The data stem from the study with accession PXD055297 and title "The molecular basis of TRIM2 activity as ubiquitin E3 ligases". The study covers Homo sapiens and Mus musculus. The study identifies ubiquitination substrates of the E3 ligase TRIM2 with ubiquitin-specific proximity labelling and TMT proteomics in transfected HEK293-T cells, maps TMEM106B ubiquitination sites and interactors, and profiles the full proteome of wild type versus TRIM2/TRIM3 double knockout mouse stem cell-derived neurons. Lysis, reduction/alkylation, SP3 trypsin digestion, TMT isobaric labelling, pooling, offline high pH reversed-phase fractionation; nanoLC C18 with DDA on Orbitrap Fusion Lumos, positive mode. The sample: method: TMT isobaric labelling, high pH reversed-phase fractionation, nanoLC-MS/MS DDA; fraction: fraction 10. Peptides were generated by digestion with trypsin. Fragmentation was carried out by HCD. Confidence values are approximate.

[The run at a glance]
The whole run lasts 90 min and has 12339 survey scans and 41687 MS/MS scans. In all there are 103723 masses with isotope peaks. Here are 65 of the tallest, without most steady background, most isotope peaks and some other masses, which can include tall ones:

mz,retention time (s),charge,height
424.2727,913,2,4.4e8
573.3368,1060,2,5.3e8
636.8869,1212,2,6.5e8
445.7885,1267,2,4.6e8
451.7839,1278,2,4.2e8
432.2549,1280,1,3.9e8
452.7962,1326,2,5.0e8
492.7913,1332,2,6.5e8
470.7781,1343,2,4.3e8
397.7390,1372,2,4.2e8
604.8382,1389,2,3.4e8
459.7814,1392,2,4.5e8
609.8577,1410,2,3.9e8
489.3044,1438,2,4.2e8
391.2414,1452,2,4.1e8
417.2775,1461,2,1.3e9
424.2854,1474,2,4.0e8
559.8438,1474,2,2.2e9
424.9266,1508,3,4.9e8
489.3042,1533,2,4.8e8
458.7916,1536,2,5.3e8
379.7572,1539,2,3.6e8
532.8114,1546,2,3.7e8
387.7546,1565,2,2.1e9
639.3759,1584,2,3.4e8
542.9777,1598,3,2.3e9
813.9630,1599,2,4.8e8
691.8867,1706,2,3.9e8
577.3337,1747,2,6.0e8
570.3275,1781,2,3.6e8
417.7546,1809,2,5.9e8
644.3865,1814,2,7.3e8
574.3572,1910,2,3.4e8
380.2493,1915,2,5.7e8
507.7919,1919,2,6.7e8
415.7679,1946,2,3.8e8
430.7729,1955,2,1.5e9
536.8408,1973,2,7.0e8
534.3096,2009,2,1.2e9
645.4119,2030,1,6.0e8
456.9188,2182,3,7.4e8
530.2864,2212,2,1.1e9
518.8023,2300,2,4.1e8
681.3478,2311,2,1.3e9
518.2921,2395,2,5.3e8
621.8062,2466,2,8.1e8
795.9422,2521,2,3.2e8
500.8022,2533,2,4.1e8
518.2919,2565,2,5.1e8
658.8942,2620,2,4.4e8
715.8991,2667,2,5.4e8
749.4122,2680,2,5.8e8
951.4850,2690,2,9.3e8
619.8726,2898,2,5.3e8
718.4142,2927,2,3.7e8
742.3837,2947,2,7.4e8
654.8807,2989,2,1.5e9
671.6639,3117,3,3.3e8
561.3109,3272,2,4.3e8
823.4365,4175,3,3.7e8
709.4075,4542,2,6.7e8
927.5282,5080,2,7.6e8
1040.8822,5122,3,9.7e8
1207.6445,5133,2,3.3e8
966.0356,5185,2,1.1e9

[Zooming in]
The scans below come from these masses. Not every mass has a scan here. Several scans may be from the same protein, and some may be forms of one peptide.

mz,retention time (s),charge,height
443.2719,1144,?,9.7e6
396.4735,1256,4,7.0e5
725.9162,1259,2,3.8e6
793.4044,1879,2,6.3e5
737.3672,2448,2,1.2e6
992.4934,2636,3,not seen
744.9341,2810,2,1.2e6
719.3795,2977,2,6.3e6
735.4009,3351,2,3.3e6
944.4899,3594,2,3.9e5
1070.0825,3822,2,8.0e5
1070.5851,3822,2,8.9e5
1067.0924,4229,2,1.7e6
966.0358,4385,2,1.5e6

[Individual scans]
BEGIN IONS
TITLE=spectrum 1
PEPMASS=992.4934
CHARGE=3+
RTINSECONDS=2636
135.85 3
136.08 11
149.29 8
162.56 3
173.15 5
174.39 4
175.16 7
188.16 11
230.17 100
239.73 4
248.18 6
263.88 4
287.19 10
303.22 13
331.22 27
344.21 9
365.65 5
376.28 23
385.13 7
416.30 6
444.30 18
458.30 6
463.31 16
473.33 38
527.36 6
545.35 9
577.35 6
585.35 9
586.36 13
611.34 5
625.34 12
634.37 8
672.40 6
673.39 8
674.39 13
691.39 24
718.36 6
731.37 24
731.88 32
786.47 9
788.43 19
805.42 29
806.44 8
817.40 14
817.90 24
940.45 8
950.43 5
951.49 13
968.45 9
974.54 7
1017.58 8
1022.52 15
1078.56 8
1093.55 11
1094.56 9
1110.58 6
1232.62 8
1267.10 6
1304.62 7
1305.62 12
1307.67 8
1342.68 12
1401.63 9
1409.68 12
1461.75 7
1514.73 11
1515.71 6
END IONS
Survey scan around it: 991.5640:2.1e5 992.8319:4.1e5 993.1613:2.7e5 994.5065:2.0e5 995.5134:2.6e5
Match: (tmt)-TLTENYAARPDGDYTSSVNGGNSK(tmt) (99%)
Protein: Zinc finger C2HC domain-containing protein 1A (Zc2hc1a, Q8BJH1)
Annotation:
376.28 → y1
463.31 → y2
577.35 → y3
634.37 → y4
691.39 → y5
805.42 → y6
1078.56 → y9
1342.68 → y11
1514.73 → y13
331.22 → b1
444.30 → b2
545.35 → b3
674.39 → b4
788.43 → b5
951.49 → b6
1022.52 → b7
625.34 → b9++
1461.75 → b11
731.37 → b11++
817.40 → b13++
673.39 → y5-H2O
1232.62 → b9-NH3
940.45 → b15-H2O++
303.22 → a1
416.30 → a2
385.13 → PDGD internal
136.08 → Imm-Y
230.17 → whole tag
731.88 → b11++ M+1
817.90 → b13++ M+1

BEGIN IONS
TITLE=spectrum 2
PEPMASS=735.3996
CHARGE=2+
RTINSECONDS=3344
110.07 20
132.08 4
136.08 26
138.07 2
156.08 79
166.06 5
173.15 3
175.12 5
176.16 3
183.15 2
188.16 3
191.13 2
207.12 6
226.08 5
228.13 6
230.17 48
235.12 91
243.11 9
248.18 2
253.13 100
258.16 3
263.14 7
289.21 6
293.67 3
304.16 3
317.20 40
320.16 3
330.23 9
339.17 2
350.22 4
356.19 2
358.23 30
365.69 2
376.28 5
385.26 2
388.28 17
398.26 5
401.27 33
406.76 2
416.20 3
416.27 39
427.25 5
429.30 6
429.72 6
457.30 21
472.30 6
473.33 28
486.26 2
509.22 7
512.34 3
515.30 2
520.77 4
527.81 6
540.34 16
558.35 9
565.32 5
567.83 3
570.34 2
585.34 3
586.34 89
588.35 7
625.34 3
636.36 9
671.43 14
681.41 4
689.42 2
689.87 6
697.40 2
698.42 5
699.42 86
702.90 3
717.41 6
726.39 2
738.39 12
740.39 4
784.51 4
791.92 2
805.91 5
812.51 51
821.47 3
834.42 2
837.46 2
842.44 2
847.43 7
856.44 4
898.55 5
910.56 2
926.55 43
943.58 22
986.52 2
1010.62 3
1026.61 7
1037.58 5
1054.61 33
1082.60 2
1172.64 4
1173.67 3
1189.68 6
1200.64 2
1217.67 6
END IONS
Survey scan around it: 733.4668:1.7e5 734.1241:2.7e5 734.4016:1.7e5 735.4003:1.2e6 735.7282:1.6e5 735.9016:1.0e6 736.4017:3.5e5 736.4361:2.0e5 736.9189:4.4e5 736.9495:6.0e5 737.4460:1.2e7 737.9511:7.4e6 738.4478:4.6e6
Match: (tmt)-QVEILNQYPH (99%)
Protein: Epoxide hydrolase 1 (Ephx1, Q9D379)
Annotation:
156.08 → y1
253.13 → y2
358.23 → b1
457.30 → b2
586.34 → b3
699.42 → b4
812.51 → b5
926.55 → b6
1054.61 → b7
1217.67 → b8
138.07 → y1-H2O
235.12 → y2-H2O
681.41 → b4-H2O
1037.58 → b7-NH3
1200.64 → b8-NH3
330.23 → a1
429.30 → a2
558.35 → a3
671.43 → a4
784.51 → a5
898.55 → a6
1026.61 → a7
1189.68 → a8
726.39 → p-H2O++
228.13 → LN internal
243.11 → NQ internal
356.19 → LNQ internal
110.07 → Imm-H
136.08 → Imm-Y
230.17 → whole tag

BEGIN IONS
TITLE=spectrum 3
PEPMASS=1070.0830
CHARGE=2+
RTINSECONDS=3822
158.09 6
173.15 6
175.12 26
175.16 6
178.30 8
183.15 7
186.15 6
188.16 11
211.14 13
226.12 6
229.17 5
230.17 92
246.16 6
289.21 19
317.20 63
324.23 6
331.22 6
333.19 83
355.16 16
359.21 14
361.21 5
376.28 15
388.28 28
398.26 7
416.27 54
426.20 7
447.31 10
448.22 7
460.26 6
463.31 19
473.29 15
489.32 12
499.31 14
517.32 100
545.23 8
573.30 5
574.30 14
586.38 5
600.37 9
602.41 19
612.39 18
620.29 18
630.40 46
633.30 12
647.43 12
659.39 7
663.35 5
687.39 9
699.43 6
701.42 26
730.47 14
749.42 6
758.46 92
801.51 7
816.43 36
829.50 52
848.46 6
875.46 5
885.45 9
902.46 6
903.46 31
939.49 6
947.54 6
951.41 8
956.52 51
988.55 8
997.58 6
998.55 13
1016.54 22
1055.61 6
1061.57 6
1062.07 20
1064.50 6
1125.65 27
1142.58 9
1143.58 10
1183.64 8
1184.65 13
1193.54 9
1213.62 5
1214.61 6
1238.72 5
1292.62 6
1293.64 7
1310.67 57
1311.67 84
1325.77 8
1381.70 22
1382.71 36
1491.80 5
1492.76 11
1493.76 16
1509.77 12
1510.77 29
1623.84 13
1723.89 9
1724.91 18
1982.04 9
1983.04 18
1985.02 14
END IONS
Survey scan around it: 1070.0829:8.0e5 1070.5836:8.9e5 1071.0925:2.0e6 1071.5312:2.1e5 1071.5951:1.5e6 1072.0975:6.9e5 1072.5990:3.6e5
Match: (tmt)-SVTIQAPAGEPLLANDSAR (99%)
Protein: Vang-like protein 1 (Vangl1, Q80Z96)
Annotation:
175.12 → y1
246.16 → y2
333.19 → y3
448.22 → y4
633.30 → y6
956.52 → y9
1142.58 → y11
1213.62 → y12
1310.67 → y13
1381.70 → y14
1509.77 → y15
1723.89 → y17
317.20 → b1
416.27 → b2
517.32 → b3
630.40 → b4
758.46 → b5
829.50 → b6
997.58 → b8
158.09 → y1-NH3
545.23 → y5-NH3
939.49 → y9-NH3
1293.64 → y13-NH3
398.26 → b2-H2O
499.31 → b3-H2O
612.39 → b4-H2O
289.21 → a1
388.28 → a2
489.32 → a3
602.41 → a4
730.47 → a5
1061.57 → p-NH3++
183.15 → PL-CO internal
211.14 → PL internal
226.12 → PAG internal
324.23 → PLL internal
355.16 → PAGE internal
230.17 → whole tag
1143.58 → y11 M+1
1311.67 → y13 M+1
1382.71 → y14 M+1

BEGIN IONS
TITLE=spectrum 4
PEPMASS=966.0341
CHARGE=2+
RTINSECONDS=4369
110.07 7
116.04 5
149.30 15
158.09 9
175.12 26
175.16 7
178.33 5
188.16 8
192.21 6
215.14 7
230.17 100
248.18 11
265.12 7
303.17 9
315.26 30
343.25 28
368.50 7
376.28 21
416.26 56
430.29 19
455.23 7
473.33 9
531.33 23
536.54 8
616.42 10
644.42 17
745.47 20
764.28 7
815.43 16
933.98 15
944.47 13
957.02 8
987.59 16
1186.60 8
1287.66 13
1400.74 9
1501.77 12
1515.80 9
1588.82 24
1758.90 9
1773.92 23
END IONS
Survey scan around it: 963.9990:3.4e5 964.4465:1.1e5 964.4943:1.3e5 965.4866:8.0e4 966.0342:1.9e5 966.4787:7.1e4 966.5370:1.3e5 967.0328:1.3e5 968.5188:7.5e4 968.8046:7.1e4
Match: no reliable match

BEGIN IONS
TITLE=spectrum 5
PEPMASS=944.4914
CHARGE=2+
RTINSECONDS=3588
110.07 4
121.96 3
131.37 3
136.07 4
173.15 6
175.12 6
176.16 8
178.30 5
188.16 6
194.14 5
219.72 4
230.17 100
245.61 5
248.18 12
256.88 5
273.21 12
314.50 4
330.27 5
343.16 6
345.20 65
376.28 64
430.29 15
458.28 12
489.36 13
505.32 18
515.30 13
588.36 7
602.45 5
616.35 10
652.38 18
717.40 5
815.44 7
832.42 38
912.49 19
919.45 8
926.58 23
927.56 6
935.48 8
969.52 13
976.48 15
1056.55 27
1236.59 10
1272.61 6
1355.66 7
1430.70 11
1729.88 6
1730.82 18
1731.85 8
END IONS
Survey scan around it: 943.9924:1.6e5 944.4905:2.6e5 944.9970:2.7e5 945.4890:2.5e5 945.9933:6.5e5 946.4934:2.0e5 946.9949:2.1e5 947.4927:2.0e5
Match: (tmt)-DLGTTDSGPYFEK(tmt) (99%)
Protein: Trinucleotide repeat-containing gene 6B protein (Tnrc6b, Q8BKI2)
Annotation:
376.28 → y1
505.32 → y2
652.38 → y3
912.49 → y5
969.52 → y6
1056.55 → y7
1430.70 → y11
345.20 → b1
458.28 → b2
515.30 → b3
616.35 → b4
717.40 → b5
832.42 → b6
919.45 → b7
976.48 → b8
1236.59 → b10
1355.66 → y10-H2O
430.29 → a2
588.36 → a4
935.48 → p-H2O++
136.07 → Imm-Y
230.17 → whole tag

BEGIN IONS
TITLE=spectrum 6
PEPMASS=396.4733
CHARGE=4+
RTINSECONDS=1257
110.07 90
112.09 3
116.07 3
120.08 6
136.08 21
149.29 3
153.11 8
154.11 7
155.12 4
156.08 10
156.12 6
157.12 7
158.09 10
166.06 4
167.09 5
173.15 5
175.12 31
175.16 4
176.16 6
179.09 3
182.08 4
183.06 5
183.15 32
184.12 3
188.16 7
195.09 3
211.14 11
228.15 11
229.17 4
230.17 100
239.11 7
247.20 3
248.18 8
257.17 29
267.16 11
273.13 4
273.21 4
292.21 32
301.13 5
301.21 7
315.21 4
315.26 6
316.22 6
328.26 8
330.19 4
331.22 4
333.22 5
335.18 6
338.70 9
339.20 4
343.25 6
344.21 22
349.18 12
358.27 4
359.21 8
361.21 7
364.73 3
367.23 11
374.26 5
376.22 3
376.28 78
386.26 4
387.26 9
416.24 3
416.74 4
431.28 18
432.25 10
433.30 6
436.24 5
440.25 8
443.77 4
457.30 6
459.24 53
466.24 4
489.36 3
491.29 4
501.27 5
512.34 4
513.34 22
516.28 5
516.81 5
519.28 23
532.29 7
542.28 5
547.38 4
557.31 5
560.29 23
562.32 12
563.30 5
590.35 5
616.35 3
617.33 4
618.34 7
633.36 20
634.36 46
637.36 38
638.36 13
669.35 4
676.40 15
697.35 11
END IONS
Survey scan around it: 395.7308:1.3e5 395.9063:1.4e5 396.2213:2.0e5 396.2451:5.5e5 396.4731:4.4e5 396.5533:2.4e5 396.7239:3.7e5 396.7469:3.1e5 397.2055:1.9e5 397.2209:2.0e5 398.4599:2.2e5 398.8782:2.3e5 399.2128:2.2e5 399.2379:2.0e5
Match: (tmt)-NDTHPIYHK(tmt) (99%)
Protein: Spermatogenesis-associated protein 2 (Spata2, Q8K004)
Annotation:
376.28 → y1
513.34 → y2
257.17 → y2++
676.40 → y3
338.70 → y3++
443.77 → y5++
344.21 → b1
459.24 → b2
560.29 → b3
697.35 → b4
349.18 → b4++
358.27 → y1-H2O
330.19 → y3-NH3++
542.28 → b3-H2O
316.22 → a1
532.29 → a3
110.07 → Imm-H
136.08 → Imm-Y
230.17 → whole tag

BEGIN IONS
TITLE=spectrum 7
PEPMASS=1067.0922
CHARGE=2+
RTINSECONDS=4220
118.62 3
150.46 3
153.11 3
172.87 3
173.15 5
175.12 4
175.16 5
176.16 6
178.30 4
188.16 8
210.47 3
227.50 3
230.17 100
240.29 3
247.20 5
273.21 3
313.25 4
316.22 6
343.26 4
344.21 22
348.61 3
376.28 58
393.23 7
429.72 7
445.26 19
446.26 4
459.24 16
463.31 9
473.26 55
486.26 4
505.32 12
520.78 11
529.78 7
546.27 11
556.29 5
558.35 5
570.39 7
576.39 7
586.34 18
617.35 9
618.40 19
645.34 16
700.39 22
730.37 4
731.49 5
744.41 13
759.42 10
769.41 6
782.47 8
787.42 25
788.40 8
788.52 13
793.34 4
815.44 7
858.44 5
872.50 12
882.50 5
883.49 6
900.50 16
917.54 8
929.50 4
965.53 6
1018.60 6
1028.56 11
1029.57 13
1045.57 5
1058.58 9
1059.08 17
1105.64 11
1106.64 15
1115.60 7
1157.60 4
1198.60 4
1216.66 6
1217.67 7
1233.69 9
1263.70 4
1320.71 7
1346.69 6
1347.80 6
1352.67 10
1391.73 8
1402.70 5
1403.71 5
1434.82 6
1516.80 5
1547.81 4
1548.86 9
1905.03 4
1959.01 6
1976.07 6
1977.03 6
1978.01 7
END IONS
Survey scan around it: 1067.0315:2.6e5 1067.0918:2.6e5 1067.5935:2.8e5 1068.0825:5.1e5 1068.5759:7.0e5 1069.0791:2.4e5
Match: (tmt)-NEINSIQSTEGLLEK(tmt) (99%)
Protein: Mediator of RNA polymerase II transcription subunit 17 (Med17, Q8VCD5)
Annotation:
376.28 → y1
505.32 → y2
618.40 → y3
731.49 → y4
788.52 → y5
917.54 → y6
1018.60 → y7
1105.64 → y8
1233.69 → y9
617.35 → y9++
344.21 → b1
473.26 → b2
586.34 → b3
700.39 → b4
787.42 → b5
900.50 → b6
1028.56 → b7
1115.60 → b8
1216.66 → b9
1402.70 → b11
769.41 → b5-H2O
882.50 → b6-H2O
316.22 → a1
445.26 → a2
558.35 → a3
759.42 → a5
1058.58 → p-NH3++
230.17 → whole tag
1029.57 → b7 M+1
1059.08 → p-NH3++ M+1
1106.64 → y8 M+1
1217.67 → b9 M+1
1403.71 → b11 M+1

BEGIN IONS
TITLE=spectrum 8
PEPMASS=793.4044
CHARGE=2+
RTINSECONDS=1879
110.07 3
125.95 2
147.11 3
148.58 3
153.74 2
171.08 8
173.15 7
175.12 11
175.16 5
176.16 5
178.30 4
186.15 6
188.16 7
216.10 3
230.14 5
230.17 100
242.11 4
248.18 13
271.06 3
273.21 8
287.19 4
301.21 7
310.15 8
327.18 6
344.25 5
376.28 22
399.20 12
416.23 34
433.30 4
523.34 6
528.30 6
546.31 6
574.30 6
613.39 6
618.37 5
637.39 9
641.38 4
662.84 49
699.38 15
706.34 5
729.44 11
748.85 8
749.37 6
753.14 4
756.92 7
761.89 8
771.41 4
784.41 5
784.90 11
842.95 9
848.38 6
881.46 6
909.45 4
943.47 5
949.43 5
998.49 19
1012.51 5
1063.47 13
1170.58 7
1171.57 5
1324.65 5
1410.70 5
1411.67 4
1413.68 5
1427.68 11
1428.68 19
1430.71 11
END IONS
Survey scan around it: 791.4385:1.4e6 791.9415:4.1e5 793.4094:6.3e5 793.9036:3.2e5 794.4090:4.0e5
Match: (tmt)-ADGTC(cam)NTNFK(tmt) (99%)
Protein: Inositol-trisphosphate 3-kinase C (Itpkc, Q7TS72)
Annotation:
376.28 → y1
523.34 → y2
637.39 → y3
1012.51 → y6
1170.58 → y8
301.21 → b1
416.23 → b2
574.30 → b4
848.38 → b6
949.43 → b7
1063.47 → b8
273.21 → a1
546.31 → a4
784.41 → p-H2O++
784.90 → p-NH3++
230.17 → whole tag

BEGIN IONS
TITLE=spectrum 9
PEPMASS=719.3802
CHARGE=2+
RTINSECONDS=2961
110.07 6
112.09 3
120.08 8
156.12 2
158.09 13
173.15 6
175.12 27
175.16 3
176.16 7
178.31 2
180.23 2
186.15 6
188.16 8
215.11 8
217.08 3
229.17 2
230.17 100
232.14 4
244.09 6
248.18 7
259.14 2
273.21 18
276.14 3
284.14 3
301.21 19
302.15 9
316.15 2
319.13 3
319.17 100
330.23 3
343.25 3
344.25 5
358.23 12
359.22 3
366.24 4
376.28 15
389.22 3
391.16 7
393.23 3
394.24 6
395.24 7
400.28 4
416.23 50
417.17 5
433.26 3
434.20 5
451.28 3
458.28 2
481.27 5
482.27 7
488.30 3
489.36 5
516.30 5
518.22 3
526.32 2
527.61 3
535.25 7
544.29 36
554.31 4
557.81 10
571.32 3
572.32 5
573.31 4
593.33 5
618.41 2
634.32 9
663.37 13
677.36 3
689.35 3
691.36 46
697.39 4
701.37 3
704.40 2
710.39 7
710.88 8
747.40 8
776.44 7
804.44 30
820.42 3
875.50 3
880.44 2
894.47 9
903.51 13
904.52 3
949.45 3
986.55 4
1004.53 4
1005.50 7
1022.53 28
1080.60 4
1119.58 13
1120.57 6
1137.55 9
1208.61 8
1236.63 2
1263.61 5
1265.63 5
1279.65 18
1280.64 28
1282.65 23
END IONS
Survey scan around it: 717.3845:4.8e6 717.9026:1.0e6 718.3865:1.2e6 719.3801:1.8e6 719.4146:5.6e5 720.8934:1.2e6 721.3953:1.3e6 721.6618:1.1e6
Match: (tmt)-ADQFLVTDSGR (99%)
Protein: Nucleolar protein 11 (Nol11, Q8BJW5)
Annotation:
175.12 → y1
232.14 → y2
319.17 → y3
434.20 → y4
535.25 → y5
634.32 → y6
747.40 → y7
894.47 → y8
1022.53 → y9
1137.55 → y10
301.21 → b1
416.23 → b2
544.29 → b3
691.36 → b4
804.44 → b5
903.51 → b6
1119.58 → b8
158.09 → y1-NH3
215.11 → y2-NH3
302.15 → y3-NH3
417.17 → y4-NH3
518.22 → y5-NH3
1005.50 → y9-NH3
986.55 → b7-H2O
273.21 → a1
516.30 → a3
663.37 → a4
217.08 → TD internal
244.09 → DQ internal
276.14 → QF internal
316.15 → VTD internal
389.22 → QFL internal
391.16 → DQF internal
112.09 → Imm-R-NH3
120.08 → Imm-F
230.17 → whole tag

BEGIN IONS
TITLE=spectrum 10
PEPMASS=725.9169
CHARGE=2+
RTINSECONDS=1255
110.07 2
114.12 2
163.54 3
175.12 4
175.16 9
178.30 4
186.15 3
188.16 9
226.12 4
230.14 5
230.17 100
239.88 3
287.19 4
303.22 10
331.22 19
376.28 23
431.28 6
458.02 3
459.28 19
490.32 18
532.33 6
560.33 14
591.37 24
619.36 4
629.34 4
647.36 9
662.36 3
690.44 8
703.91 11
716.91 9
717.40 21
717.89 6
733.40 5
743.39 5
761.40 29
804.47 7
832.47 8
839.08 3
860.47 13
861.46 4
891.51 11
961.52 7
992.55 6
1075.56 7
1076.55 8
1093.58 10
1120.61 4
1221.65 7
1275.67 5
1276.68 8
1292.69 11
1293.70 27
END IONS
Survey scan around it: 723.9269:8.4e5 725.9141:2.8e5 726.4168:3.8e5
Match: (tmt)-TQTSNVTNK(tmt) (99%)
Protein: RNA-binding Raly-like protein (RALYL, Q86SE5, Homo sapiens)
Annotation:
376.28 → y1
490.32 → y2
591.37 → y3
690.44 → y4
804.47 → y5
891.51 → y6
992.55 → y7
1120.61 → y8
331.22 → b1
459.28 → b2
560.33 → b3
647.36 → b4
761.40 → b5
860.47 → b6
961.52 → b7
1075.56 → b8
629.34 → b4-H2O
743.39 → b5-H2O
303.22 → a1
431.28 → a2
532.33 → a3
619.36 → a4
832.47 → a6
716.91 → p-H2O++
717.40 → p-NH3++
230.17 → whole tag

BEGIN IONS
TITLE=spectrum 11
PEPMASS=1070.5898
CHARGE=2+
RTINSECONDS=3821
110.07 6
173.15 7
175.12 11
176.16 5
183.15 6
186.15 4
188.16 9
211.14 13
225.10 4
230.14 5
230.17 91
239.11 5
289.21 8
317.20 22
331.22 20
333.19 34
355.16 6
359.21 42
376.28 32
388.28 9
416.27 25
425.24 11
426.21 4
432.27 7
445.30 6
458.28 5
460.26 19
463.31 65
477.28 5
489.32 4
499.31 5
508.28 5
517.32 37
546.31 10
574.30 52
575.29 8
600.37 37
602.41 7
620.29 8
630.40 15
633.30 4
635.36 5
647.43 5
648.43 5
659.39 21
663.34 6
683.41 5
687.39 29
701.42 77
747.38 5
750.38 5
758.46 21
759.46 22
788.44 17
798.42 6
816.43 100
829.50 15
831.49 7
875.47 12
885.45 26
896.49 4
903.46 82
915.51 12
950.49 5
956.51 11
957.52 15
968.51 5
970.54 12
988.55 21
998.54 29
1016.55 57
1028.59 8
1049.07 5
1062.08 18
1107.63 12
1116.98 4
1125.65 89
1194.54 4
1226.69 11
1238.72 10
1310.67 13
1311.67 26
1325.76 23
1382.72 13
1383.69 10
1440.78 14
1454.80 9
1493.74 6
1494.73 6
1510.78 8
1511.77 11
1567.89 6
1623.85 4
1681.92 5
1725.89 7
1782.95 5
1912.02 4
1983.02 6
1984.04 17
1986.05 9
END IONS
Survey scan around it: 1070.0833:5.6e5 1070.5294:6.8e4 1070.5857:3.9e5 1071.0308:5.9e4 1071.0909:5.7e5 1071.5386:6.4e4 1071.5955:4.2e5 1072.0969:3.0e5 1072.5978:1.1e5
Match: (tmt)-SVTIQAPAGEPLLANDSAR as its M+1 isotope (75%); (tmt)-SVTIQAPAGEPLLAN(deam)DSAR (10%); anything else (15%)
Protein: Vang-like protein 1 (Vangl1, Q80Z96)
Annotation, taking the likeliest candidate:
175.12 → y1
333.19 → y3
633.30 → y6
1310.67 → y13
317.20 → b1
416.27 → b2
517.32 → b3
630.40 → b4
758.46 → b5
829.50 → b6
499.31 → b3-H2O
289.21 → a1
388.28 → a2
489.32 → a3
602.41 → a4
230.17 → whole tag
759.46 → b5 M+1
1311.67 → y13 M+1

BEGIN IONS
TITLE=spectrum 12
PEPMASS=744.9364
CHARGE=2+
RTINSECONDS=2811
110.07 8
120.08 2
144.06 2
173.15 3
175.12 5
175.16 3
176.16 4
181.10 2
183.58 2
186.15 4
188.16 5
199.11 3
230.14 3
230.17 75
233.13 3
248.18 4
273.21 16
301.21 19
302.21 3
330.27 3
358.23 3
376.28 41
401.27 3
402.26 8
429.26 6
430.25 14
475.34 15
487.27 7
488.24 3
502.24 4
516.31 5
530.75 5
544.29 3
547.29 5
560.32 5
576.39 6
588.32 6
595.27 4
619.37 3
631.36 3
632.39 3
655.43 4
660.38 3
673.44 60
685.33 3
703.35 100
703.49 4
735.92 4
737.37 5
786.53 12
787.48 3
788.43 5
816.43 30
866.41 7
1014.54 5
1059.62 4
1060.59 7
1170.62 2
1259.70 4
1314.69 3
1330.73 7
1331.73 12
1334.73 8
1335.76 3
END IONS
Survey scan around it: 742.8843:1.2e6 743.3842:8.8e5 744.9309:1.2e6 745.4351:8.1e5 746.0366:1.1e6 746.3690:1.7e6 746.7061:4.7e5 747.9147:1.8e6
Match: (tmt)-AEGTDIPTVK(tmt) (99%)
Protein: Zinc finger C2HC domain-containing protein 1A (Zc2hc1a, Q8BJH1)
Annotation:
376.28 → y1
475.34 → y2
576.39 → y3
673.44 → y4
786.53 → y5
1059.62 → y8
301.21 → b1
430.25 → b2
487.27 → b3
588.32 → b4
703.35 → b5
816.43 → b6
1014.54 → b8
655.43 → y4-H2O
685.33 → b5-H2O
273.21 → a1
402.26 → a2
560.32 → a4
788.43 → a6
181.10 → PT-H2O internal
199.11 → PT internal
230.17 → whole tag

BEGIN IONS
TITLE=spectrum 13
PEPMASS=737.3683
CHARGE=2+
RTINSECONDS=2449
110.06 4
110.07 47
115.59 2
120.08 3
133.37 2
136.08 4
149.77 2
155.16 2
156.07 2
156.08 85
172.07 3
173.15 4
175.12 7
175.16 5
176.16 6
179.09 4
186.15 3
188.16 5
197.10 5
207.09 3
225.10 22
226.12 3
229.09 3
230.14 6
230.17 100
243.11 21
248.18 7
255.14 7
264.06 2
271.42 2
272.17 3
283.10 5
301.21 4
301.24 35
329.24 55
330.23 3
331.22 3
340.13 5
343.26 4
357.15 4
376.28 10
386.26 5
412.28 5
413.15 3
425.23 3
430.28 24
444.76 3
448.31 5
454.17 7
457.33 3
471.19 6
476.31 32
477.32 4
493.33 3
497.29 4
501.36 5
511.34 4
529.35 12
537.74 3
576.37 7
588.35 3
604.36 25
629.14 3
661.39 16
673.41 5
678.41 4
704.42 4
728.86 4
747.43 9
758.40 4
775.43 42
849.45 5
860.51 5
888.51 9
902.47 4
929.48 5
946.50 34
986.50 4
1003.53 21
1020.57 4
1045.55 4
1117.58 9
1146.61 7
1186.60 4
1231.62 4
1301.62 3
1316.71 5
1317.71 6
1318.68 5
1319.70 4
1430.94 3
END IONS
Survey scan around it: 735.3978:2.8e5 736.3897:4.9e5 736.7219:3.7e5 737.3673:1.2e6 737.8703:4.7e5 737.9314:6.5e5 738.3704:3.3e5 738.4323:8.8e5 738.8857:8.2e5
Match: (tmt)-VFQGNLDNNSH (99%)
Protein: Lactadherin (Mfge8, P21956)
Annotation:
156.08 → y1
243.11 → y2
357.15 → y3
471.19 → y4
329.24 → b1
476.31 → b2
604.36 → b3
661.39 → b4
775.43 → b5
888.51 → b6
1003.53 → b7
1117.58 → b8
1231.62 → b9
225.10 → y2-H2O
340.13 → y3-NH3
454.17 → y4-NH3
758.40 → b5-NH3
986.50 → b7-NH3
1301.62 → b10-NH3
301.24 → a1
448.31 → a2
576.37 → a3
747.43 → a5
728.86 → p-NH3++
172.07 → GN internal
229.09 → NN internal
110.07 → Imm-H
120.08 → Imm-F
230.17 → whole tag

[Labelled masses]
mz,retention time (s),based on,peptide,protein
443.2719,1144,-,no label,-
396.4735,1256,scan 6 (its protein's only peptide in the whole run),(tmt)-NDTHPIYHK(tmt),Spata2 (rests on one peptide)
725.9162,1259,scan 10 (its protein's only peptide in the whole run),(tmt)-TQTSNVTNK(tmt),RALYL (rests on one peptide)
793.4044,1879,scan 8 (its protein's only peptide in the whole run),(tmt)-ADGTC(cam)NTNFK(tmt),Itpkc (rests on one peptide)
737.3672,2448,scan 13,(tmt)-VFQGNLDNNSH,Mfge8
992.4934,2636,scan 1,(tmt)-TLTENYAARPDGDYTSSVNGGNSK(tmt),Zc2hc1a
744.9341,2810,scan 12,(tmt)-AEGTDIPTVK(tmt),Zc2hc1a
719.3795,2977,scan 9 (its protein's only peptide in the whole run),(tmt)-ADQFLVTDSGR,Nol11 (rests on one peptide)
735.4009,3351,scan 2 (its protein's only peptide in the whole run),(tmt)-QVEILNQYPH,Ephx1 (rests on one peptide)
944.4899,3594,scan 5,(tmt)-DLGTTDSGPYFEK(tmt),Tnrc6b
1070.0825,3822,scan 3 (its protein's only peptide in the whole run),(tmt)-SVTIQAPAGEPLLANDSAR,Vangl1 (rests on one peptide)
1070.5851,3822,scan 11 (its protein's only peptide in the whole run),(tmt)-SVTIQAPAGEPLLANDSAR as its M+1 isotope (uncertain),Vangl1 (rests on one peptide)
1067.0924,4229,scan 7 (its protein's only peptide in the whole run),(tmt)-NEINSIQSTEGLLEK(tmt),Med17 (rests on one peptide)
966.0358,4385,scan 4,no label,-

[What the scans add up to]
- Scans 1 and 12: 2 peptides of Zinc finger C2HC domain-containing protein 1A (Zc2hc1a, Q8BJH1). These scans cover residues 56-65 and 262-285 of its 324 residues.